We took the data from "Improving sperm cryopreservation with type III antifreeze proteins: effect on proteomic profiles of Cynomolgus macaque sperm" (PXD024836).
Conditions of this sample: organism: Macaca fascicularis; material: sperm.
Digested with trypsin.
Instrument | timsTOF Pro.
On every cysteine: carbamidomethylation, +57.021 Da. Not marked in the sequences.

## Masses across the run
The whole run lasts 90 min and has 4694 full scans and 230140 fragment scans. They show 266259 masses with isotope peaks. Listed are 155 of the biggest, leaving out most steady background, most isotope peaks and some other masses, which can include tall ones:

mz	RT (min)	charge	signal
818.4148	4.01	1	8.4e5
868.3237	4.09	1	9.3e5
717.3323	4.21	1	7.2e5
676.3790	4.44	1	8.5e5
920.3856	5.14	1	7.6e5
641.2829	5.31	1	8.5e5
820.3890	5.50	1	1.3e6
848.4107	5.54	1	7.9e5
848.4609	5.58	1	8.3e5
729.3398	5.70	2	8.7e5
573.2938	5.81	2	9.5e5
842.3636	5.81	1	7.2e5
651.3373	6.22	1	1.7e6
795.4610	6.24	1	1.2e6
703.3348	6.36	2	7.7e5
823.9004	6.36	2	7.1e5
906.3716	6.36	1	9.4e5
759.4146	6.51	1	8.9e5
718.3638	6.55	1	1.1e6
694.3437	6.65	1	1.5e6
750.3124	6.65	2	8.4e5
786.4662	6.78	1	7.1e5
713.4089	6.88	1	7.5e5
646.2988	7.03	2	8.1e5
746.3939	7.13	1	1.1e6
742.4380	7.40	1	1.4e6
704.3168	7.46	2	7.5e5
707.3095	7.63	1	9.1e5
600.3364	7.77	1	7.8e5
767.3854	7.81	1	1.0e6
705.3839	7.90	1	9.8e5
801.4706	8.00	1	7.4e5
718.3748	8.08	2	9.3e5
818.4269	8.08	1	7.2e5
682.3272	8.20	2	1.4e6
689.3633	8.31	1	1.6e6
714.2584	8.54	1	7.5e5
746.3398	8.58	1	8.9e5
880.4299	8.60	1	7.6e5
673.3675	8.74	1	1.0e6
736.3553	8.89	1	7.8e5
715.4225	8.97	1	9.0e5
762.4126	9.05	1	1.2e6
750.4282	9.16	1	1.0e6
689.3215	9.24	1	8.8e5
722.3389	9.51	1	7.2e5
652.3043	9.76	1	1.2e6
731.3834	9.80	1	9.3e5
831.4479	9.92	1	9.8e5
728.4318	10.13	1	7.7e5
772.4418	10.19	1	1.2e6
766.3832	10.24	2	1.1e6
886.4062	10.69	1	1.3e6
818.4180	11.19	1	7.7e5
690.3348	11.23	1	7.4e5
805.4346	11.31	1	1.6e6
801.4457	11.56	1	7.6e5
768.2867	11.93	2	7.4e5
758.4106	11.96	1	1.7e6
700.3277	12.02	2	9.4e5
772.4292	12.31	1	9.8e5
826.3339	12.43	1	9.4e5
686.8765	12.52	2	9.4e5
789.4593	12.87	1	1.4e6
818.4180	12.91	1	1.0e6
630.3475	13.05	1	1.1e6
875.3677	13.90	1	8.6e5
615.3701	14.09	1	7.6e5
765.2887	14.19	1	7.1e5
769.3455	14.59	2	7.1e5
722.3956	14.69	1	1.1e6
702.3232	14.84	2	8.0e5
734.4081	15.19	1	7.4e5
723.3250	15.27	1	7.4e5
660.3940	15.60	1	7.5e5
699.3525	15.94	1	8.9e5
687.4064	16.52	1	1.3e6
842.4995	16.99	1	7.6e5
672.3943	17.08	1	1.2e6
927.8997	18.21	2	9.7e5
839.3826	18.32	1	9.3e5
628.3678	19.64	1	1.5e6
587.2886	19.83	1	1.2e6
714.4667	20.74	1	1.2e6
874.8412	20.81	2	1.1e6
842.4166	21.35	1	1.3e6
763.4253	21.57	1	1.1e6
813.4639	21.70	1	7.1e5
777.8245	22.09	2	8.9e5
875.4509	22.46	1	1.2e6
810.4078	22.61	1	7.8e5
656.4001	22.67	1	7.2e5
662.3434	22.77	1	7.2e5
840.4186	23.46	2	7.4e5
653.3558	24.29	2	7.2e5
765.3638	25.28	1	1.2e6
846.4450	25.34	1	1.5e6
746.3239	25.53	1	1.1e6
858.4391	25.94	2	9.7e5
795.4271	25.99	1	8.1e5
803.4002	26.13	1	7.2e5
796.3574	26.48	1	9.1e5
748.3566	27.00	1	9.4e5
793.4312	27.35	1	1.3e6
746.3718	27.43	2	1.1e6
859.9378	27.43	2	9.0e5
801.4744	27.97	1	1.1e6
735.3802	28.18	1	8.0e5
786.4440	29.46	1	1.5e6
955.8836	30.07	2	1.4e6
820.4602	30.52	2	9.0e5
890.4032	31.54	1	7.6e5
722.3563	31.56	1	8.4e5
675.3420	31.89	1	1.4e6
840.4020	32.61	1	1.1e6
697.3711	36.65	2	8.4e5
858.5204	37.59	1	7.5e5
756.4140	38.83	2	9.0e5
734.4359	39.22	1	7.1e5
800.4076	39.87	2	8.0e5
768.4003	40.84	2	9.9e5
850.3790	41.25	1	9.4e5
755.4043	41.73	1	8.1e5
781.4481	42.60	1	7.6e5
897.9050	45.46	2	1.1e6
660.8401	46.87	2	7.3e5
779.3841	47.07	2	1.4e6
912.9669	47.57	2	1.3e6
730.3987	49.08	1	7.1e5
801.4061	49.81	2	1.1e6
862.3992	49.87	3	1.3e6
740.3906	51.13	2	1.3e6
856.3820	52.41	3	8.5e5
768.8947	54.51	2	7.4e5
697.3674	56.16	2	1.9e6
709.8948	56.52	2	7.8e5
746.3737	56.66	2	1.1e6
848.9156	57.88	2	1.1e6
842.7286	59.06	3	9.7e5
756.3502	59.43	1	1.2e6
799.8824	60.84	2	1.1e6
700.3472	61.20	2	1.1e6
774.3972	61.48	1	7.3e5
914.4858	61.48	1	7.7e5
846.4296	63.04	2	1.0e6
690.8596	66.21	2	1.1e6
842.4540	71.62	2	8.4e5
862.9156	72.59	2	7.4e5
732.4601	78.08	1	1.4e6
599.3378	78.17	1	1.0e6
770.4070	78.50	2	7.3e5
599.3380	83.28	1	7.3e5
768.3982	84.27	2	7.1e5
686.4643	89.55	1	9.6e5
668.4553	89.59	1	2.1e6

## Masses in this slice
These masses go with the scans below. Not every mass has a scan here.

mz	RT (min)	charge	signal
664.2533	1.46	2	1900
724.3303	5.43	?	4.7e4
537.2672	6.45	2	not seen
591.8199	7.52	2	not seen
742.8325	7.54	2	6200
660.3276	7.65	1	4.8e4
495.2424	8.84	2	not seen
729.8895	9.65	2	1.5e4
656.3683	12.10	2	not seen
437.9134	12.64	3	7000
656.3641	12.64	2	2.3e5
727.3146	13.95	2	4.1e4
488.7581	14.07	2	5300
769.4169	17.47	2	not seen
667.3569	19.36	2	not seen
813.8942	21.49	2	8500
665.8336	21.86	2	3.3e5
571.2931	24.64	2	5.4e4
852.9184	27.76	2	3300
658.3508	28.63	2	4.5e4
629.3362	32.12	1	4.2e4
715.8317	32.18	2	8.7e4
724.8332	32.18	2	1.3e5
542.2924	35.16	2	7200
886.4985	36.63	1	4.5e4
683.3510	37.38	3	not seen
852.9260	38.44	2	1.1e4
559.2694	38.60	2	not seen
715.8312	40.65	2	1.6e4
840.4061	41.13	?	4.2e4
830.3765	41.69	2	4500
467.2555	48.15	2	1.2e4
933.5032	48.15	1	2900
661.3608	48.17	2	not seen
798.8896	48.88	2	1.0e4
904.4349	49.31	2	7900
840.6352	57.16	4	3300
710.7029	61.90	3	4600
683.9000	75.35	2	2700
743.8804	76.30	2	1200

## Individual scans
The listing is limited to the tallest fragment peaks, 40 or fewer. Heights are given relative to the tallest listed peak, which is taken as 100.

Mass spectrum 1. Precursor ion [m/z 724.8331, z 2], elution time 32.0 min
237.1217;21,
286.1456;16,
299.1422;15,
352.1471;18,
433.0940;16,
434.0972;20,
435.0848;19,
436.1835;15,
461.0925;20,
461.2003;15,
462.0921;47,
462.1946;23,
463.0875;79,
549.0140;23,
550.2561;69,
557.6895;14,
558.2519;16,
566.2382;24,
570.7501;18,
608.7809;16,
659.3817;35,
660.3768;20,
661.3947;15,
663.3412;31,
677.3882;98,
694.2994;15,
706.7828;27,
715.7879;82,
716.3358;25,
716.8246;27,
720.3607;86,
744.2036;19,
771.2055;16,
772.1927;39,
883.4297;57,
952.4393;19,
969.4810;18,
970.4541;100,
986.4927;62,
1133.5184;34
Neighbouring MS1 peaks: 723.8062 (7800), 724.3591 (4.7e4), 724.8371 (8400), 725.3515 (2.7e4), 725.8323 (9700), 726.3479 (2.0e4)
Interpretation: DVTYSYGLGSCVK
P(correct): 99%
Other contenders: none
Explained peaks: 352.1471 -> int. TYS; 461.2003 -> b(4)-H2O; 550.2561 -> y(5); 558.2519 -> y(10)-H2O++; 566.2382 -> b(5); 608.7809 -> y(11)-H2O++; 663.3412 -> y(6); 720.3607 -> y(7); 883.4297 -> y(8); 952.4393 -> y(9)-H2O; 970.4541 -> y(9); 1133.5184 -> y(10)

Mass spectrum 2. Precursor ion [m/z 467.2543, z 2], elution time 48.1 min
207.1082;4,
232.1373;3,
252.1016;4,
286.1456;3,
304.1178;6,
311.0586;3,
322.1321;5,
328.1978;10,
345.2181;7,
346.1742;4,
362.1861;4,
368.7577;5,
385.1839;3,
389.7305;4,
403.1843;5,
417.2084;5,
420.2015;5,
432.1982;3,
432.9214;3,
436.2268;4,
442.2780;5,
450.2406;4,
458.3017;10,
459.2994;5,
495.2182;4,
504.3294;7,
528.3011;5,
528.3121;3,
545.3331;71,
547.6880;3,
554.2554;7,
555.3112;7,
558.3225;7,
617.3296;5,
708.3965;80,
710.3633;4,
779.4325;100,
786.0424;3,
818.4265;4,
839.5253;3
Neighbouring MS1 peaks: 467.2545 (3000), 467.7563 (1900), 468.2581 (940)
Interpretation: GPAYSILGR
P(correct): 99%
Other contenders: none
Explained peaks: 232.1373 -> y(2); 328.1978 -> y(3)-NH3; 345.2181 -> y(3); 458.3017 -> y(4); 528.3121 -> y(5)-NH3; 545.3331 -> y(5); 708.3965 -> y(6); 779.4325 -> y(7)

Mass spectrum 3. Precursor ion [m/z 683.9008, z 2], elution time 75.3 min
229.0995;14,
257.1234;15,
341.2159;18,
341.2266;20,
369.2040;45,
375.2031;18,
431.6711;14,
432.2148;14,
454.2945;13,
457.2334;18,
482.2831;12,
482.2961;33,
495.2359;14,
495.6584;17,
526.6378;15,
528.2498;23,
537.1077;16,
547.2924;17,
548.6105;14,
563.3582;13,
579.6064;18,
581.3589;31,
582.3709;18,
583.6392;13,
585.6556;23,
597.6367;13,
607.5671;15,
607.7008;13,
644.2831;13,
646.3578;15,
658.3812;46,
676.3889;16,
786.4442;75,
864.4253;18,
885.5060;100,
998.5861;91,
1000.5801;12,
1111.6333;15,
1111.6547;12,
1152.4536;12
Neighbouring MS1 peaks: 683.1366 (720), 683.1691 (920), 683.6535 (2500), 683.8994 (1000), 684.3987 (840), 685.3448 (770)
Interpretation: PSALLVQLIQER
P(correct): 90%
Other contenders: none
Explained peaks: 341.2159 -> a(4); 369.2040 -> b(4); 432.2148 -> y(3); 454.2945 -> a(5); 482.2961 -> b(5); 581.3589 -> b(6); 658.3812 -> y(5); 786.4442 -> y(6); 885.5060 -> y(7); 998.5861 -> y(8)

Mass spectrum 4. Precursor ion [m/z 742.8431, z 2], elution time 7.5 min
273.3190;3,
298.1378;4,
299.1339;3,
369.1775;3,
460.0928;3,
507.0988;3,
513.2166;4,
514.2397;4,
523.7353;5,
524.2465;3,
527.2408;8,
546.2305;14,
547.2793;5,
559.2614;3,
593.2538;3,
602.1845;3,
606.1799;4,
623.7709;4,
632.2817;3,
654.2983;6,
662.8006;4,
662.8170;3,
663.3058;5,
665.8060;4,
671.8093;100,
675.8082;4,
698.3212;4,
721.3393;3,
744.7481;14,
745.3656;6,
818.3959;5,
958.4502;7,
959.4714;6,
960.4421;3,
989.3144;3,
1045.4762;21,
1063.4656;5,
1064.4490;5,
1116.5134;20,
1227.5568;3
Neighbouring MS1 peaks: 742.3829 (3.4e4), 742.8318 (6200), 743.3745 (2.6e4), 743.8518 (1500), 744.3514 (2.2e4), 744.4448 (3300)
Interpretation: AAPEASGT(-18.01)PSSDAVSR
P(correct): 40%
Other contenders: other, probability 60%
Explained peaks: 298.1378 -> int. APE; 299.1339 -> int. ASGT(-18.01); 369.1775 -> b(4); 514.2397 -> y(11)-H2O++; 527.2408 -> b(6); 547.2793 -> y(5); 662.8006 -> y(14)-H2O++; 663.3058 -> y(14)-NH3++; 671.8093 -> y(14)++; 698.3212 -> y(15)-H2O++; 721.3393 -> y(7); 818.3959 -> y(8); 958.4502 -> y(10); 1045.4762 -> y(11); 1116.5134 -> y(12); 1227.5568 -> y(13)-H2O

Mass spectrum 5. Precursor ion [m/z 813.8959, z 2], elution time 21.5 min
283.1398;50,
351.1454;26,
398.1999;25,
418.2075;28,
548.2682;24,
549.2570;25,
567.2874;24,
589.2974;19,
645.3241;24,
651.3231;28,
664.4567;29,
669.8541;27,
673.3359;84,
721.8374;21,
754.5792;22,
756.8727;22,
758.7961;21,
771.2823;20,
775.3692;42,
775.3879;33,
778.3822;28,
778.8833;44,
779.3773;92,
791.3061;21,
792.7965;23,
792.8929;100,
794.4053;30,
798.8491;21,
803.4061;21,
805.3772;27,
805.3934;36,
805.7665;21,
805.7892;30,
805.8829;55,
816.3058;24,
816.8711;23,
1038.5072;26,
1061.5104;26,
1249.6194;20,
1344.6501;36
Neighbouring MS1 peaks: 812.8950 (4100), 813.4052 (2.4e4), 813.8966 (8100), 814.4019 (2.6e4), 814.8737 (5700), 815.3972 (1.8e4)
Interpretation: APNPSVSQAWK(+43.01)QDR
P(correct): 40%
Other contenders: other, probability 60%
Explained peaks: 283.1398 -> b(3); 398.1999 -> int. NPSV; 418.2075 -> y(3); 549.2570 -> b(6)-NH3; 589.2974 -> y(4); 775.3879 -> y(5); 778.3822 -> y(13)++; 778.8833 -> y(13)++ 13C; 805.3934 -> prec-NH3++; 1038.5072 -> b(10); 1061.5104 -> y(8); 1344.6501 -> y(11)

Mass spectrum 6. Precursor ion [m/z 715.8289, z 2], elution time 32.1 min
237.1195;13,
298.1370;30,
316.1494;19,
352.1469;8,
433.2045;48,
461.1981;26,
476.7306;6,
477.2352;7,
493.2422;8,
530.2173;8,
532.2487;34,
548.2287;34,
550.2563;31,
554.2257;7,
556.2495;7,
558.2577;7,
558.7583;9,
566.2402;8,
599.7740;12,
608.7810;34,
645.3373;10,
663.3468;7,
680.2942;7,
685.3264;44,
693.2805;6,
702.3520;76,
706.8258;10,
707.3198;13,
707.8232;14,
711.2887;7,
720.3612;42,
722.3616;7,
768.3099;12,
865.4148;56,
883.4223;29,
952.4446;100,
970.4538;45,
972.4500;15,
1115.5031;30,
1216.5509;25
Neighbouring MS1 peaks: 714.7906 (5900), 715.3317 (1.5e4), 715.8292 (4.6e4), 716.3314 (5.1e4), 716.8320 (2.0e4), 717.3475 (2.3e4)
Compared with scan 1, this peptide measures about 18.01 Da lighter. Shared peaks include scan 1's y(5), y(6), y(7) and y(8). Shifted by that mass: scan 1's b(5) to 548.2287, y(9) to 952.4446, y(10) to 1115.5031.
Interpretation: DVTYS(-18.01)YGLGSCVK
P(correct): 85%
Other contenders: other, probability 15%
Explained peaks: 298.1370 -> b(3)-H2O; 316.1494 -> b(3); 433.2045 -> y(8)-H2O++; 461.1981 -> b(4)-H2O; 476.7306 -> y(9)++; 477.2352 -> y(9)++ 13C; 493.2422 -> y(4); 530.2173 -> b(5)-H2O; 532.2487 -> y(5)-H2O; 548.2287 -> b(5); 550.2563 -> y(5); 558.2577 -> y(10)++; 558.7583 -> y(10)++ 13C; 599.7740 -> y(11)-H2O++; 608.7810 -> y(11)++; 645.3373 -> y(6)-H2O; 663.3468 -> y(6); 693.2805 -> b(6)-H2O; 702.3520 -> y(7)-H2O; 706.8258 -> prec-H2O++; 707.3198 -> prec-NH3++; 707.8232 -> prec-NH3++ 13C; 711.2887 -> b(6); 720.3612 -> y(7); 768.3099 -> b(7); 865.4148 -> y(8)-H2O; 883.4223 -> y(8); 952.4446 -> y(9); 1115.5031 -> y(10); 1216.5509 -> y(11)

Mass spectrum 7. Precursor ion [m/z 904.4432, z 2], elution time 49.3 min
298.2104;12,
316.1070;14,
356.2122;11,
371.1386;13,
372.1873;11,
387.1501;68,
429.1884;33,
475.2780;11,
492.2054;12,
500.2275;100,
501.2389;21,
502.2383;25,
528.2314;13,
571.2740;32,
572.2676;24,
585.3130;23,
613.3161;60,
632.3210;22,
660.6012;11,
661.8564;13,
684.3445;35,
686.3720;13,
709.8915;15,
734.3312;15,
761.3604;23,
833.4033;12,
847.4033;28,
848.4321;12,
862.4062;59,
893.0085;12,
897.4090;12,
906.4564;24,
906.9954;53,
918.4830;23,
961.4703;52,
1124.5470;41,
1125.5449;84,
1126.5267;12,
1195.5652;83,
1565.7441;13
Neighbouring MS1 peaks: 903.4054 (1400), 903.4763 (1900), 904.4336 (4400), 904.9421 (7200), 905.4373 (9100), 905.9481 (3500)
Interpretation: IEDAAIAYVTENEEIK
P(correct): 99%
Other contenders: none
Explained peaks: 316.1070 -> int. EDA; 429.1884 -> b(4); 500.2275 -> b(5); 501.2389 -> y(4)-NH3; 585.3130 -> a(6); 613.3161 -> b(6); 632.3210 -> y(5); 684.3445 -> b(7); 761.3604 -> y(6); 847.4033 -> b(8); 862.4062 -> y(7); 961.4703 -> y(8); 1124.5470 -> y(9); 1195.5652 -> y(10); 1565.7441 -> y(14)

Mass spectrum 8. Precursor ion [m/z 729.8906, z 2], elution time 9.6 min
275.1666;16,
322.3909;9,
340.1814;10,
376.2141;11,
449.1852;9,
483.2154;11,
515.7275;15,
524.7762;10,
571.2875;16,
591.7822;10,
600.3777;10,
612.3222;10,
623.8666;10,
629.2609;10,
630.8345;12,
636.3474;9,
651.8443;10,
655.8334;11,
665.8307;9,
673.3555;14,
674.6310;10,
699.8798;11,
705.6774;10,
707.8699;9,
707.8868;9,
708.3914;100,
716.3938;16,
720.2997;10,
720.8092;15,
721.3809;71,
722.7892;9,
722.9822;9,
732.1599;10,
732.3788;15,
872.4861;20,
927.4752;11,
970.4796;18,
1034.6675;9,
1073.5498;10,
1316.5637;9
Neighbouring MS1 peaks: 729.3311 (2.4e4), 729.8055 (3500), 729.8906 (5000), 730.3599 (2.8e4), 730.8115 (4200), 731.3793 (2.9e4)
Interpretation: (+43.01)-LTKSDRPELTGAK
P(correct): 20%
Other contenders: LTK(+43.01)SDRPELTGAK, probability 15%; other, probability 65%
Explained peaks (first sequence): 275.1666 -> y(3); 340.1814 -> int. PEL; 376.2141 -> y(4); 651.8443 -> y(12)++; 721.3809 -> prec-NH3++; 970.4796 -> b(8); 1073.5498 -> y(10)

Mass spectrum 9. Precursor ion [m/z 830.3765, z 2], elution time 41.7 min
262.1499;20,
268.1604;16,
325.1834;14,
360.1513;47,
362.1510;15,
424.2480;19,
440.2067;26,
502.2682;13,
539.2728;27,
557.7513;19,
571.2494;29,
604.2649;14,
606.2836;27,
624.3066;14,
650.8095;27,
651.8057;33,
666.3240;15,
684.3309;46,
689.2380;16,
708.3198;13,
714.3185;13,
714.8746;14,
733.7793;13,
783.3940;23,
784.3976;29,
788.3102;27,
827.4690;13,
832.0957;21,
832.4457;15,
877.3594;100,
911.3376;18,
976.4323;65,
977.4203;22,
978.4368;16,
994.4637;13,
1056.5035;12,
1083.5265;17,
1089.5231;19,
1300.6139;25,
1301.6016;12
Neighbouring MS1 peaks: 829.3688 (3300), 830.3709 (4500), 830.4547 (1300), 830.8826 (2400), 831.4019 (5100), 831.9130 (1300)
Interpretation: IMDPNIVGSEHYDVA
P(correct): 90%
Other contenders: none
Explained peaks: 325.1834 -> int. PNI; 360.1513 -> b(3); 571.2494 -> b(5); 604.2649 -> y(5); 650.8095 -> y(12)++; 666.3240 -> b(6)-H2O; 684.3309 -> b(6); 708.3198 -> y(13)++; 783.3940 -> b(7); 877.3594 -> y(8); 976.4323 -> y(9); 1056.5035 -> b(10); 1089.5231 -> y(10); 1300.6139 -> y(12)

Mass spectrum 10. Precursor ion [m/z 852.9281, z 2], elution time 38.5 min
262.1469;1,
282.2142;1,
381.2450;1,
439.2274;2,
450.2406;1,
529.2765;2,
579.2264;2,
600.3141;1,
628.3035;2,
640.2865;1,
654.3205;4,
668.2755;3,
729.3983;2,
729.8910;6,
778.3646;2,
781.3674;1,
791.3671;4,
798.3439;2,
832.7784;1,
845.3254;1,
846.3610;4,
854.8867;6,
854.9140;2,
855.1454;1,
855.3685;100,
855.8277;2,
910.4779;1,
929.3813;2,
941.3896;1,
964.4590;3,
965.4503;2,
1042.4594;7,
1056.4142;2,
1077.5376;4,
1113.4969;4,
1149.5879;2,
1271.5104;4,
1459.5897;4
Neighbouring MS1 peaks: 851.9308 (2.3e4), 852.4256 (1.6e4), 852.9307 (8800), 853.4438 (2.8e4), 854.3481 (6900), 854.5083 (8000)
Interpretation: SCPLVALSVQSTAESR
P(correct): 90%
Other contenders: none
Explained peaks: 262.1469 -> y(2); 439.2274 -> y(8)++; 600.3141 -> a(6); 628.3035 -> b(6); 729.3983 -> y(14)++; 778.3646 -> y(7); 964.4590 -> y(9); 1077.5376 -> y(10)

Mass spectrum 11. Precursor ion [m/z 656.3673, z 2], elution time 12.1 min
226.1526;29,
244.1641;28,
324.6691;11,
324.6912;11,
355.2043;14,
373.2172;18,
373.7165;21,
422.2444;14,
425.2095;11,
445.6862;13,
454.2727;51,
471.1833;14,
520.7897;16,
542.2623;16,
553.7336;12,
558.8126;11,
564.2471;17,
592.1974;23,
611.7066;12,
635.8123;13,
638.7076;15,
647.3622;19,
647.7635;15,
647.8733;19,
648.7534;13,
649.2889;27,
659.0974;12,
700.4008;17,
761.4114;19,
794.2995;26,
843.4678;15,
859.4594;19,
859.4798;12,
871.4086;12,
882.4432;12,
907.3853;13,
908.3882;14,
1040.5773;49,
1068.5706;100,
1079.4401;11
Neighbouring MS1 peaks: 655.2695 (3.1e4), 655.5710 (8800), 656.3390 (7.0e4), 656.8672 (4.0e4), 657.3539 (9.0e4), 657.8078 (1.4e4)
Interpretation: PVTRPPPPPEPK
P(correct): 80%
Other contenders: other, probability 20%
Explained peaks: 226.1526 -> y(2)-H2O; 244.1641 -> y(2); 324.6912 -> b(6)++; 355.2043 -> int. TRP; 373.2172 -> b(7)++; 454.2727 -> b(4); 647.3622 -> prec-H2O++; 761.4114 -> y(7); 1040.5773 -> a(10); 1068.5706 -> b(10)

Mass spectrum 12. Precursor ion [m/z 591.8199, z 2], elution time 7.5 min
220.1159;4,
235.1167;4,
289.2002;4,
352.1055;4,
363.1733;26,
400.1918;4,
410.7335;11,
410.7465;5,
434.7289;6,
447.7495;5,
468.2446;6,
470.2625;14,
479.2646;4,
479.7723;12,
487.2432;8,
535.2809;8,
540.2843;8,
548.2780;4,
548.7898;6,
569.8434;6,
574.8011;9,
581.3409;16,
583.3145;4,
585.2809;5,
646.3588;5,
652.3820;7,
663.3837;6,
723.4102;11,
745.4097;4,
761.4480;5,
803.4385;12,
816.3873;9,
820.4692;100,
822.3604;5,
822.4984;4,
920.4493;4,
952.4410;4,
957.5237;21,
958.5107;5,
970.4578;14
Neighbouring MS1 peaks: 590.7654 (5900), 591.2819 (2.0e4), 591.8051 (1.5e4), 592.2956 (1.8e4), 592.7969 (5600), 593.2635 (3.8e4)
Interpretation: PQHPAAHGVLR
P(correct): 75%
Other contenders: other, probability 25%
Explained peaks: 235.1167 -> int. HP; 363.1733 -> b(3); 410.7465 -> y(8)++; 479.2646 -> y(9)++; 581.3409 -> y(5); 583.3145 -> prec-NH3++; 585.2809 -> b(6)-NH3; 652.3820 -> y(6); 723.4102 -> y(7); 803.4385 -> y(8)-NH3; 820.4692 -> y(8); 957.5237 -> y(9)

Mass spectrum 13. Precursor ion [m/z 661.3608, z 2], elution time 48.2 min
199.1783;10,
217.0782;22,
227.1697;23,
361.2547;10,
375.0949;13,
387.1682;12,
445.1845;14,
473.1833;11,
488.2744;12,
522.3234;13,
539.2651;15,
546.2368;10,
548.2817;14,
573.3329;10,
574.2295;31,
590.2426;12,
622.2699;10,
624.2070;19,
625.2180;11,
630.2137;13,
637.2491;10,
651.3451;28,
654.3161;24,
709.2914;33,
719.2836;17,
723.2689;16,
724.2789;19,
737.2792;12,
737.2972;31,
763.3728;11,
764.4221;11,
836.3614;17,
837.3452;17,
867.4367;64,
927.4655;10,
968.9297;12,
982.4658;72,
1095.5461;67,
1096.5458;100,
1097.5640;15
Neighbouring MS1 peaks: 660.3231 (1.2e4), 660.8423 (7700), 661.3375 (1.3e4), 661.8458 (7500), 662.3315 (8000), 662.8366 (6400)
Interpretation: IILDTDEYVLK
P(correct): 90%
Other contenders: none
Explained peaks: 199.1783 -> a(2); 522.3234 -> y(4); 548.2817 -> y(9)++; 867.4367 -> y(7); 982.4658 -> y(8); 1095.5461 -> y(9)

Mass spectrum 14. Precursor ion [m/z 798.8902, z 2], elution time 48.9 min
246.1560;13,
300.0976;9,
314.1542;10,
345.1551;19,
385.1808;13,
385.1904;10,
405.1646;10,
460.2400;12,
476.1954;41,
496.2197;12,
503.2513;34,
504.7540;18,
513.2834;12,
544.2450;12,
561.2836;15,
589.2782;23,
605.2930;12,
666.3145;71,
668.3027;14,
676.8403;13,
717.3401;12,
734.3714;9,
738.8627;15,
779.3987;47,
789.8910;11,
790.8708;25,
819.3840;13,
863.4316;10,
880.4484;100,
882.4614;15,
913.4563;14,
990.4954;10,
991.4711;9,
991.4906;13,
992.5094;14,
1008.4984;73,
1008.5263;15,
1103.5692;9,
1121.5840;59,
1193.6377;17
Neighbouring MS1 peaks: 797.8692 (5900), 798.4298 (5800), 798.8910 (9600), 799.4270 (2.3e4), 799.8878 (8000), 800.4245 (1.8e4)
Interpretation: MLCALQTIYGAEAR
P(correct): 99%
Other contenders: none
Explained peaks: 246.1560 -> y(2); 345.1551 -> int. LCA; 405.1646 -> b(3); 476.1954 -> b(4); 503.2513 -> y(5); 504.7540 -> y(9)++; 561.2836 -> a(5); 589.2782 -> b(5); 666.3145 -> y(6); 668.3027 -> y(12)-NH3++; 676.8403 -> y(12)++; 717.3401 -> b(6); 779.3987 -> y(7); 789.8910 -> prec-H2O++; 863.4316 -> y(8)-NH3; 880.4484 -> y(8); 913.4563 -> b(8)-H2O; 990.4954 -> y(9)-H2O; 991.4906 -> y(9)-NH3; 1008.4984 -> y(9); 1103.5692 -> y(10)-H2O; 1121.5840 -> y(10)

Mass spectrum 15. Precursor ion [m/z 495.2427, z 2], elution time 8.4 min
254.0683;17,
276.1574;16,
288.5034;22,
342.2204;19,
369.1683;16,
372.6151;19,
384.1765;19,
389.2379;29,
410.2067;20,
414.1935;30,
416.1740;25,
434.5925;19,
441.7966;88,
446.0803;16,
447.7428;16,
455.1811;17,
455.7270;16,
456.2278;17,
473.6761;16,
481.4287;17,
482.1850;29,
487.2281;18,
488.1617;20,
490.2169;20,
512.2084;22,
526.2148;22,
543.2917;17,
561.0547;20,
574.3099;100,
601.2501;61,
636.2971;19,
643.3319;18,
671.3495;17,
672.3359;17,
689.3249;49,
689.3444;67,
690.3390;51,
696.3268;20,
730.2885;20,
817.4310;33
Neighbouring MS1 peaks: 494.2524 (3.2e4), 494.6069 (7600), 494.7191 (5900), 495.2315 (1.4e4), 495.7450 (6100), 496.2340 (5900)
Interpretation: GDKDGQLEK
P(correct): 98%
Other contenders: none
Explained peaks: 276.1574 -> y(2); 389.2379 -> y(3); 414.1935 -> int. DGQL; 416.1740 -> b(4); 455.1811 -> b(5)-H2O; 574.3099 -> y(5); 601.2501 -> b(6); 689.3444 -> y(6); 696.3268 -> b(7)-H2O; 817.4310 -> y(7)

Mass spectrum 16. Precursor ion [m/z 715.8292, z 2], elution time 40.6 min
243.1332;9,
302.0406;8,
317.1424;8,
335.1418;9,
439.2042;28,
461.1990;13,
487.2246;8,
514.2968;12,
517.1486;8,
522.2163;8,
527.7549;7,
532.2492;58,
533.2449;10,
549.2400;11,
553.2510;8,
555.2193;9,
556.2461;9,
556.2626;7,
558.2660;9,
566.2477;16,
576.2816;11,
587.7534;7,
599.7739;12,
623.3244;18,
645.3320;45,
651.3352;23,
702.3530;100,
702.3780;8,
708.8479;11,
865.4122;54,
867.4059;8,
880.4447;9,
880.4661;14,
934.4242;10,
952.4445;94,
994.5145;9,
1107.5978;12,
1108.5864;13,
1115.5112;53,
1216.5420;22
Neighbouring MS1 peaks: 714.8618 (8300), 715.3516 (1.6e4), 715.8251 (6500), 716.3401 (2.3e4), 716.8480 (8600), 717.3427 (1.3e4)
The same precursor as scan 6, but 8 min later. A modification may sit on another residue here, which would move the fragments between the two sites. The peaks in common include scan 6's y(9), y(10) and y(11).
Interpretation: DVTYSYGLGS(-18.01)CVK
P(correct): 85%
Other contenders: other, probability 15%
Explained peaks: 461.1990 -> b(4)-H2O; 532.2492 -> y(5); 566.2477 -> b(5); 599.7739 -> y(11)-H2O++; 645.3320 -> y(6); 702.3530 -> y(7); 865.4122 -> y(8); 934.4242 -> y(9)-H2O; 952.4445 -> y(9); 1115.5112 -> y(10); 1216.5420 -> y(11)

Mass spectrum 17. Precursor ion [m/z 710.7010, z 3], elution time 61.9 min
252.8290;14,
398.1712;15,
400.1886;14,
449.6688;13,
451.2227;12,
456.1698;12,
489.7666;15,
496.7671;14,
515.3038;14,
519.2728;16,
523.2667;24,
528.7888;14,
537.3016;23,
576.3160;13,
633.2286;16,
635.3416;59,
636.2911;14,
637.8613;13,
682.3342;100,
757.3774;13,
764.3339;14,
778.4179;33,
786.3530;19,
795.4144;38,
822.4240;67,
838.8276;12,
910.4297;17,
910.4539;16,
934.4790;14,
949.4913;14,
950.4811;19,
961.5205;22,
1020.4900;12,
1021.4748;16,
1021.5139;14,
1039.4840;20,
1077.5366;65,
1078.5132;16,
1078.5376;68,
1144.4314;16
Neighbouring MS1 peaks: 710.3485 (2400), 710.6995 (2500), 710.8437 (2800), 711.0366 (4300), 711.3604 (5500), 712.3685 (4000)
Interpretation: NVVHQLSVTLEDLYN(+0.98)GVTK
P(correct): 80%
Other contenders: other, probability 20%
Explained peaks: 489.7666 -> b(9)++; 519.2728 -> y(5); 537.3016 -> b(10)-H2O++; 682.3342 -> y(6); 778.4179 -> b(7); 795.4144 -> y(7); 950.4811 -> y(17)-NH3++; 1021.4748 -> y(9)-H2O; 1039.4840 -> y(9)

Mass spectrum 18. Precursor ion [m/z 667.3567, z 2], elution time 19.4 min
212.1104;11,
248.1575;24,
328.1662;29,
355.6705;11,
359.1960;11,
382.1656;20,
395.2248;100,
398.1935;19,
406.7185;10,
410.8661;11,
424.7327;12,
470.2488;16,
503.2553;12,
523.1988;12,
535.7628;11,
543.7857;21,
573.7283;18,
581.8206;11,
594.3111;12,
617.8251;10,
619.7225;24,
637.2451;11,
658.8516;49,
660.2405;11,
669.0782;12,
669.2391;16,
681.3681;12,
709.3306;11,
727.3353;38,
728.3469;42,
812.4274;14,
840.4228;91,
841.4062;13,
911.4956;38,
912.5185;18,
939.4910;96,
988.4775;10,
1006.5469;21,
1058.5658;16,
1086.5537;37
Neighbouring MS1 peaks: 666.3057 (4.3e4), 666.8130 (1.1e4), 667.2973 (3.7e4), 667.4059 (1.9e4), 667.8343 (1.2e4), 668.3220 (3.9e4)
Interpretation: MVQALADIPFTK
P(correct): 30%
Other contenders: TKTGPCRILMR selected as M+1, probability 5%; other, probability 65%
Explained peaks (first sequence): 248.1575 -> y(2); 395.2248 -> y(3); 543.7857 -> y(10)-NH3++; 658.8516 -> prec-NH3++; 911.4956 -> a(9); 939.4910 -> b(9); 1058.5658 -> a(10); 1086.5537 -> b(10)

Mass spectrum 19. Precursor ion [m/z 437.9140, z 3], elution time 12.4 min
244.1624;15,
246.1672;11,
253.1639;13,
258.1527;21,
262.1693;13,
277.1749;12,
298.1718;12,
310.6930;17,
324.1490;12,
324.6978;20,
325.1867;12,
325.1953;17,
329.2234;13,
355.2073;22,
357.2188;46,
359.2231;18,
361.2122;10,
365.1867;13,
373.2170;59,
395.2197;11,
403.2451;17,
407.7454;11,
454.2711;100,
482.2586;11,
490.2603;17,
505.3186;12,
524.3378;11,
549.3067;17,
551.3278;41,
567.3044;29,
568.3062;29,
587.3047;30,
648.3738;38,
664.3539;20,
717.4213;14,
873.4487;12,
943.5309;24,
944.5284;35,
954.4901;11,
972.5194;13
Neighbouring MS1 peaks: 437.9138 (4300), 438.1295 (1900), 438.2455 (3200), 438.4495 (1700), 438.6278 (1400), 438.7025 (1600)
Interpretation: PVTRPPPPPEPK
P(correct): 99%
Other contenders: none
Explained peaks: 244.1624 -> y(2); 258.1527 -> int. TR; 298.1718 -> b(3); 324.1490 -> int. PPE; 357.2188 -> int. VTR; 373.2170 -> b(7)++; 454.2711 -> b(4); 549.3067 -> y(10)-H2O++; 551.3278 -> b(5); 567.3044 -> y(5); 648.3738 -> b(6); 664.3539 -> y(6)

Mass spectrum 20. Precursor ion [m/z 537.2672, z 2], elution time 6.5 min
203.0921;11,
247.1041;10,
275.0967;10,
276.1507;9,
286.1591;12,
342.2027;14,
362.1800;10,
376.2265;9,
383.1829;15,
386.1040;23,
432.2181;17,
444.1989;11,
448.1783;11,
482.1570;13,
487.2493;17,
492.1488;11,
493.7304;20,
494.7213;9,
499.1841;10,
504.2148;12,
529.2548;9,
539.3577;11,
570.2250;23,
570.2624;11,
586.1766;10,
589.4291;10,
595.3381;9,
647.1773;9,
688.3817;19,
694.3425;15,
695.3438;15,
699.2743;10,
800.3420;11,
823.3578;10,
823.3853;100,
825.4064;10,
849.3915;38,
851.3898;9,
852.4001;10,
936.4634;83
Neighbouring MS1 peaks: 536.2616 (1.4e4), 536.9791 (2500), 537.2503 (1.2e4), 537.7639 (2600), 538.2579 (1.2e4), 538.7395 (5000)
Interpretation: HLEYVEQR
P(correct): 99%
Other contenders: none
Explained peaks: 362.1800 -> b(3)-H2O; 432.2181 -> y(3); 694.3425 -> y(5); 823.3853 -> y(6); 936.4634 -> y(7)

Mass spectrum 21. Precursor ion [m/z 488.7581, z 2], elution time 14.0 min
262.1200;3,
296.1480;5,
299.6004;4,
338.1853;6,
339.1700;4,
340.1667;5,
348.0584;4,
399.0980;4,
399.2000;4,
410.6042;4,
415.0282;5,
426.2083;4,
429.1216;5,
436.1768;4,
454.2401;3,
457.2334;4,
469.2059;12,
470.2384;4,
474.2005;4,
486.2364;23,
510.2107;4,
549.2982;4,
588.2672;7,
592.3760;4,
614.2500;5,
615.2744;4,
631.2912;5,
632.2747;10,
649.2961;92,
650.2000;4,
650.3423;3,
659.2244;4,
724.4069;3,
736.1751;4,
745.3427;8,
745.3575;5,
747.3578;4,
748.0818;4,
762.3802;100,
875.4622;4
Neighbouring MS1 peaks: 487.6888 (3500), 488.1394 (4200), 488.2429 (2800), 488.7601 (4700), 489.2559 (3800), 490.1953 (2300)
Interpretation: TLLYSSHR
P(correct): 98%
Other contenders: none
Explained peaks: 486.2364 -> y(4); 631.2912 -> y(5)-H2O; 632.2747 -> y(5)-NH3; 649.2961 -> y(5); 745.3575 -> y(6)-NH3; 762.3802 -> y(6); 875.4622 -> y(7)

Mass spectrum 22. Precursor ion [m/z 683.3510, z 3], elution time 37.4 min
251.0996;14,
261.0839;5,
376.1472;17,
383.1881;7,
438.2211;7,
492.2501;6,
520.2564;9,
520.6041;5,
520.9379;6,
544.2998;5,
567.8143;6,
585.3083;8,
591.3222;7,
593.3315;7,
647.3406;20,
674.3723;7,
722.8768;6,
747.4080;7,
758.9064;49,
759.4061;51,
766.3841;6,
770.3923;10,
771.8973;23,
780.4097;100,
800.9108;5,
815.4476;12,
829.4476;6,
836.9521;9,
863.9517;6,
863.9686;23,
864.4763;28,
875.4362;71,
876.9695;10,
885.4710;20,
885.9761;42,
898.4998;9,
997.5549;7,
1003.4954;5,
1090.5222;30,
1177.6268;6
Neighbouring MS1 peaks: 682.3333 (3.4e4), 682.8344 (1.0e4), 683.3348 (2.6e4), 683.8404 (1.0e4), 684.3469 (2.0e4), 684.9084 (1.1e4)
Interpretation: unassigned

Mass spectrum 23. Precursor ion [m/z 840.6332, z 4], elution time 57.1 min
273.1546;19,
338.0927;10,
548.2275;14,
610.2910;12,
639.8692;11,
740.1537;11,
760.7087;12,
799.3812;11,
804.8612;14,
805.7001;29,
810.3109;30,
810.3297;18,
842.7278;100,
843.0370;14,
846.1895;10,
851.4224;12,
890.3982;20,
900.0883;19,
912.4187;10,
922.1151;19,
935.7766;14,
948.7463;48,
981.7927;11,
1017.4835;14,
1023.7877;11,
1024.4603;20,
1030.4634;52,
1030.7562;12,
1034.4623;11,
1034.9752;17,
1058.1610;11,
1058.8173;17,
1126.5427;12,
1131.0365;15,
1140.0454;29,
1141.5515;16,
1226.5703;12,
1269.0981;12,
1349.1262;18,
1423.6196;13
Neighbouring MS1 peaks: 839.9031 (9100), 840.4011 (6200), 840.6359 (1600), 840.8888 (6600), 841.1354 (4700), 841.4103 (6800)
Interpretation: TK(+43.01)PFPWGDGNHTLFHNPHVNPLPTGYEDE
P(correct): 30%
Other contenders: (+43.01)-TKPFPWGDGNHTLFHNPHVNPLPTGYEDE, probability 5%; other, probability 65%
Explained peaks (first sequence): 273.1546 -> b(2); 810.3109 -> y(7); 935.7766 -> b(25)+++

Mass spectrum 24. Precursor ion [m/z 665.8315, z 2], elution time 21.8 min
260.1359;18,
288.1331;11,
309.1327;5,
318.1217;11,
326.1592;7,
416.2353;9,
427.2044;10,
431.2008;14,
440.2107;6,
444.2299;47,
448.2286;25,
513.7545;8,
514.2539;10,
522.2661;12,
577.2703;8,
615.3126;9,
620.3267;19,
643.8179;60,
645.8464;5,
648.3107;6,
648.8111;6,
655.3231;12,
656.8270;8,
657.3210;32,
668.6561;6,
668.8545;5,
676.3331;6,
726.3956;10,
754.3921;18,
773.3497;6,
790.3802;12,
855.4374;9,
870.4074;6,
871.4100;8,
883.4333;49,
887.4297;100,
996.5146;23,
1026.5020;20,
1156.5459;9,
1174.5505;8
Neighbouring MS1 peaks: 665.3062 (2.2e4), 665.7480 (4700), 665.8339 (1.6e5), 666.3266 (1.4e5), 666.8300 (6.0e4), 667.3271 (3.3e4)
Interpretation: TWRPNVELCR
P(correct): 99%
Other contenders: none
Explained peaks: 260.1359 -> a(2); 288.1331 -> b(2); 318.1217 -> y(2)-NH3; 416.2353 -> a(3); 427.2044 -> b(3)-NH3; 431.2008 -> y(3)-NH3; 440.2107 -> int. PNVE; 444.2299 -> b(3); 448.2286 -> y(3); 513.7545 -> y(8)-NH3++; 514.2539 -> y(8)-NH3++ 13C; 522.2661 -> y(8)++; 577.2703 -> y(4); 615.3126 -> y(9)++; 655.3231 -> b(5); 656.8270 -> prec-H2O++; 657.3210 -> prec-NH3++; 676.3331 -> y(5); 726.3956 -> a(6); 754.3921 -> b(6); 773.3497 -> y(6)-NH3; 790.3802 -> y(6); 855.4374 -> a(7); 870.4074 -> y(7)-NH3; 883.4333 -> b(7); 887.4297 -> y(7); 996.5146 -> b(8); 1026.5020 -> y(8)-NH3; 1156.5459 -> b(9)

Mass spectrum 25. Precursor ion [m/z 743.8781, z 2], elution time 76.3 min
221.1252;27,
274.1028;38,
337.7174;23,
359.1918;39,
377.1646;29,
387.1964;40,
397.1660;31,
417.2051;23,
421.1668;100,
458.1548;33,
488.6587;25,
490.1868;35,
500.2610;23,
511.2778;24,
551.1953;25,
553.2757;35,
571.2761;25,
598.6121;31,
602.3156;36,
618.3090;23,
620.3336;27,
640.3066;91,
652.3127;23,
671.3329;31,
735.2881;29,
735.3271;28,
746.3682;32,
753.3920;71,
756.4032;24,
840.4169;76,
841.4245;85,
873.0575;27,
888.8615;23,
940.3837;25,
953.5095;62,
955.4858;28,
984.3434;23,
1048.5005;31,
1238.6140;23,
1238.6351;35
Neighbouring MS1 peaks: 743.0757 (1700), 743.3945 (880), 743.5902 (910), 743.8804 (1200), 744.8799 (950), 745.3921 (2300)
Interpretation: FTGDLLSLSQMFK
P(correct): 99%
Other contenders: none
Explained peaks: 221.1252 -> a(2); 274.1028 -> int. TGD; 421.1668 -> b(4); 553.2757 -> y(4); 640.3066 -> y(5); 753.3920 -> y(6); 840.4169 -> y(7); 953.5095 -> y(8); 1238.6351 -> y(11)

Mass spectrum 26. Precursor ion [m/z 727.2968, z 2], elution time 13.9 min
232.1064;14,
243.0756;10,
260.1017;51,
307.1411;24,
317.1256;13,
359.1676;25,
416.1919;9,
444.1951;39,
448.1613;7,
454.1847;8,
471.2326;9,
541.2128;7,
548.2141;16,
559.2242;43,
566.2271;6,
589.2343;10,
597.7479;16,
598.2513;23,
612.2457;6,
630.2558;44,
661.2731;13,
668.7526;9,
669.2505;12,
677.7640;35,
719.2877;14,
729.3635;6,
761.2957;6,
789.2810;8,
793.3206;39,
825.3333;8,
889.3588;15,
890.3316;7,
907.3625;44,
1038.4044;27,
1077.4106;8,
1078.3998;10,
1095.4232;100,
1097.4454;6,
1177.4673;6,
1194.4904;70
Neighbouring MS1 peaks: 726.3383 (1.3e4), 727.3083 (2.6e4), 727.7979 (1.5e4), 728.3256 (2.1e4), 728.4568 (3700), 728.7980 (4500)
Interpretation: VCVGMNYADHCK
P(correct): 99%
Other contenders: none
Explained peaks: 232.1064 -> a(2); 260.1017 -> b(2); 307.1411 -> y(2); 317.1256 -> int. CVG; 359.1676 -> b(3); 416.1919 -> b(4); 444.1951 -> y(3); 448.1613 -> int. CVGM; 454.1847 -> y(7)++; 541.2128 -> y(4)-H2O; 548.2141 -> y(9)++; 559.2242 -> y(4); 589.2343 -> y(10)-NH3++; 597.7479 -> y(10)++; 598.2513 -> y(10)++ 13C; 612.2457 -> y(5)-H2O; 630.2558 -> y(5); 661.2731 -> b(6); 668.7526 -> y(11)-H2O++; 669.2505 -> y(11)-NH3++; 677.7640 -> y(11)++; 793.3206 -> y(6); 889.3588 -> y(7)-H2O; 890.3316 -> y(7)-NH3; 907.3625 -> y(7); 1038.4044 -> y(8); 1077.4106 -> y(9)-H2O; 1078.3998 -> y(9)-NH3; 1095.4232 -> y(9); 1177.4673 -> y(10)-NH3; 1194.4904 -> y(10)

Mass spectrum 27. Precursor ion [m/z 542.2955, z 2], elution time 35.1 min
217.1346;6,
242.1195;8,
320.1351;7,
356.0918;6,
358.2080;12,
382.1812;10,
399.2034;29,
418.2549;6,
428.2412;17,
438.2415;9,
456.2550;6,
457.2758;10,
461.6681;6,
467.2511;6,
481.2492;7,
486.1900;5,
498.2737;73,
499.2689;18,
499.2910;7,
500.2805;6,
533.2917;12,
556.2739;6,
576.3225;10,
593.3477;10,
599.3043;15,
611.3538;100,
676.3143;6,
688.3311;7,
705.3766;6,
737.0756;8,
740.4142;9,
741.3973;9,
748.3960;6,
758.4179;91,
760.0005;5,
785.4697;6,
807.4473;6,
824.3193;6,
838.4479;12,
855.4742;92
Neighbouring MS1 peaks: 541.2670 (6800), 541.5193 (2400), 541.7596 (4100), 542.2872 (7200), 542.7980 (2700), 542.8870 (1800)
Interpretation: DLPFIVSHR
P(correct): 95%
Other contenders: none
Explained peaks: 358.2080 -> int. LPF; 382.1812 -> y(3)-NH3; 399.2034 -> y(3); 428.2412 -> y(7)++; 457.2758 -> int. PFIV; 481.2492 -> y(4)-NH3; 498.2737 -> y(4); 533.2917 -> prec-H2O++; 593.3477 -> y(5)-H2O; 611.3538 -> y(5); 740.4142 -> y(6)-H2O; 741.3973 -> y(6)-NH3; 758.4179 -> y(6); 838.4479 -> y(7)-NH3; 855.4742 -> y(7)

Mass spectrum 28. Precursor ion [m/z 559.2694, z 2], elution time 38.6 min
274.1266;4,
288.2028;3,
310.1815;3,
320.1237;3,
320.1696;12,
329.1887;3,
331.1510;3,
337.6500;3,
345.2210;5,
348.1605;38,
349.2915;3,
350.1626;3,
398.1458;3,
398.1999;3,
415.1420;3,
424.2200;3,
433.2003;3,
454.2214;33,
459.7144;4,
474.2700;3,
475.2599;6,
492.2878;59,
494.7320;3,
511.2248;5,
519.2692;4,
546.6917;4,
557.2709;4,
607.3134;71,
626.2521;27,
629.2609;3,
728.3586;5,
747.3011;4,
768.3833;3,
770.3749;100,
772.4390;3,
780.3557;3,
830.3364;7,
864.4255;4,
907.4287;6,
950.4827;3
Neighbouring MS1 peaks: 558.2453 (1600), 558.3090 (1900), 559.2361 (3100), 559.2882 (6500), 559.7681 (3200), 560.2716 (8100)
Interpretation: (-17.03)-QVHYDFGLR
P(correct): 99%
Other contenders: none
Explained peaks: 288.2028 -> y(2); 320.1237 -> int. DFG; 320.1696 -> a(3); 345.2210 -> y(3); 348.1605 -> b(3); 433.2003 -> int. DFGL; 454.2214 -> y(7)++; 475.2599 -> y(4)-NH3; 492.2878 -> y(4); 511.2248 -> b(4); 607.3134 -> y(5); 626.2521 -> b(5); 770.3749 -> y(6); 830.3364 -> b(7); 907.4287 -> y(7)

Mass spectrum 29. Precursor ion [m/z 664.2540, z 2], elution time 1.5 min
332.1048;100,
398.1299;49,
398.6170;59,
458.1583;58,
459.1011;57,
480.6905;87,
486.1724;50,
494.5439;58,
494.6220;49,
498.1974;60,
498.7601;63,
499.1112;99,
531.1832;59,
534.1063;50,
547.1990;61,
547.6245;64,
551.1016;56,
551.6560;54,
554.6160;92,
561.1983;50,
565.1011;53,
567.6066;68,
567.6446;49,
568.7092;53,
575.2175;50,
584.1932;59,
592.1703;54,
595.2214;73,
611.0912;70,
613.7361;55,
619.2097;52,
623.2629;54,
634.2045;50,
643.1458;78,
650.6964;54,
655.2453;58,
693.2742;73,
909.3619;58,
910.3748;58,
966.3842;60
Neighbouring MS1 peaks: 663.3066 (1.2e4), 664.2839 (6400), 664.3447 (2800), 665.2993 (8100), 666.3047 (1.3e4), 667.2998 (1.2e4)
Interpretation: DTDSTDAESGDSK
P(correct): 60%
Other contenders: other, probability 40%
Explained peaks: 332.1048 -> b(3); 655.2453 -> prec-H2O++; 909.3619 -> y(9)

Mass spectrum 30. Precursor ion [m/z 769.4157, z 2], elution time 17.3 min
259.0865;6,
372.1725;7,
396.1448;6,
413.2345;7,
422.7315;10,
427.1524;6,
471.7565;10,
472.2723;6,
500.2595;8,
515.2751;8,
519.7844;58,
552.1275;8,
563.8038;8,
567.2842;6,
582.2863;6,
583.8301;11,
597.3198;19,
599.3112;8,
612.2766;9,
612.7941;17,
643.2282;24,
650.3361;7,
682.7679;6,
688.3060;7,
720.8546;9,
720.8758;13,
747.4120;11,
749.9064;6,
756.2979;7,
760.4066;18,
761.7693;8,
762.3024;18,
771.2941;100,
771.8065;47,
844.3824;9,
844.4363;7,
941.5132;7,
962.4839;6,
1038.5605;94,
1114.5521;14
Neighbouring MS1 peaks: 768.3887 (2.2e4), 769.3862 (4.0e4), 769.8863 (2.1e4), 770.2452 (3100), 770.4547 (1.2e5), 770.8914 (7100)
Interpretation: EEIKPPPPPSPPPR
P(correct): 90%
Other contenders: none
Explained peaks: 259.0865 -> b(2); 372.1725 -> b(3); 422.7315 -> y(8)++; 472.2723 -> a(4); 500.2595 -> b(4); 519.7844 -> y(10)++; 583.8301 -> y(11)++; 597.3198 -> b(5); 747.4120 -> y(7); 760.4066 -> prec-H2O++; 941.5132 -> y(9); 1038.5605 -> y(10)

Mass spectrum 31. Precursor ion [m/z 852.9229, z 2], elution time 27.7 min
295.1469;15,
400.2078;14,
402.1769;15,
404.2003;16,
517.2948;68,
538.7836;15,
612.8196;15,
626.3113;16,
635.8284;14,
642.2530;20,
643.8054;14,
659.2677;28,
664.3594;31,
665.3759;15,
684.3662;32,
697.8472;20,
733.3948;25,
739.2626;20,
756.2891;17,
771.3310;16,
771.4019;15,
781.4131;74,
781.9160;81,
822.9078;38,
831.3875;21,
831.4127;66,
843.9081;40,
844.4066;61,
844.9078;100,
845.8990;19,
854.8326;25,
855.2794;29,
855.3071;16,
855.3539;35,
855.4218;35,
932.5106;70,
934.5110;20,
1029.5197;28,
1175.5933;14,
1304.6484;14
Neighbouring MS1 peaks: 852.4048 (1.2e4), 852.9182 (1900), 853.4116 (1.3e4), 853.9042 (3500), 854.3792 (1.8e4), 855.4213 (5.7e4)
Interpretation: QCLQENPK(+43.01)FLQEK
P(correct): 40%
Other contenders: other, probability 60%
Explained peaks: 402.1769 -> b(3); 517.2948 -> y(4); 642.2530 -> b(5)-NH3; 664.3594 -> y(5); 756.2891 -> b(6)-NH3; 843.9081 -> prec-H2O++; 844.4066 -> prec-NH3++; 844.9078 -> prec-NH3++ 13C; 932.5106 -> y(7); 1029.5197 -> y(8)-NH3; 1175.5933 -> y(9)

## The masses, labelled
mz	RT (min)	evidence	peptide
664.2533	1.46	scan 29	DTDSTDAESGDSK (uncertain)
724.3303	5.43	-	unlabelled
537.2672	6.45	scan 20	HLEYVEQR
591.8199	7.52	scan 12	PQHPAAHGVLR (uncertain)
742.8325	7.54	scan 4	AAPEASGT(-18.01)PSSDAVSR (only a guess)
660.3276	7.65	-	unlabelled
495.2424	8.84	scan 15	GDKDGQLEK
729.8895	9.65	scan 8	(+43.01)-LTKSDRPELTGAK (only a guess)
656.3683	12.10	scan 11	PVTRPPPPPEPK (uncertain)
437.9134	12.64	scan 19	PVTRPPPPPEPK
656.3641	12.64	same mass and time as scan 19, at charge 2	PVTRPPPPPEPK
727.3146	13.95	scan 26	VCVGMNYADHCK
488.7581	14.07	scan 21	TLLYSSHR
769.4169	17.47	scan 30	EEIKPPPPPSPPPR
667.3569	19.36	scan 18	MVQALADIPFTK (only a guess)
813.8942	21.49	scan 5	APNPSVSQAWK(+43.01)QDR (only a guess)
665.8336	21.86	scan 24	TWRPNVELCR
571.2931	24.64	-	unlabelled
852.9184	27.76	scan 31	QCLQENPK(+43.01)FLQEK (only a guess)
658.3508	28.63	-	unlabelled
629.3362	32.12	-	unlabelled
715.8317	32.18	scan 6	DVTYS(-18.01)YGLGSCVK
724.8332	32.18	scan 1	DVTYSYGLGSCVK
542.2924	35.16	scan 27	DLPFIVSHR
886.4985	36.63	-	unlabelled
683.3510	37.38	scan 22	unlabelled
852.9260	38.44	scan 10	SCPLVALSVQSTAESR
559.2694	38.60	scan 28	(-17.03)-QVHYDFGLR
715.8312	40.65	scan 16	DVTYSYGLGS(-18.01)CVK
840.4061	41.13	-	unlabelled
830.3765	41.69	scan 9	IMDPNIVGSEHYDVA
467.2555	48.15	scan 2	GPAYSILGR
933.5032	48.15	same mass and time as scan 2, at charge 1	GPAYSILGR
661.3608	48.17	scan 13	IILDTDEYVLK
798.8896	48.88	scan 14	MLCALQTIYGAEAR
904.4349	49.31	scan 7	IEDAAIAYVTENEEIK
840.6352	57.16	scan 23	TK(+43.01)PFPWGDGNHTLFHNPHVNPLPTGYEDE (only a guess)
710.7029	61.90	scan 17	NVVHQLSVTLEDLYN(+0.98)GVTK (uncertain)
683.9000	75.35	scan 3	PSALLVQLIQER
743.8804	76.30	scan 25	FTGDLLSLSQMFK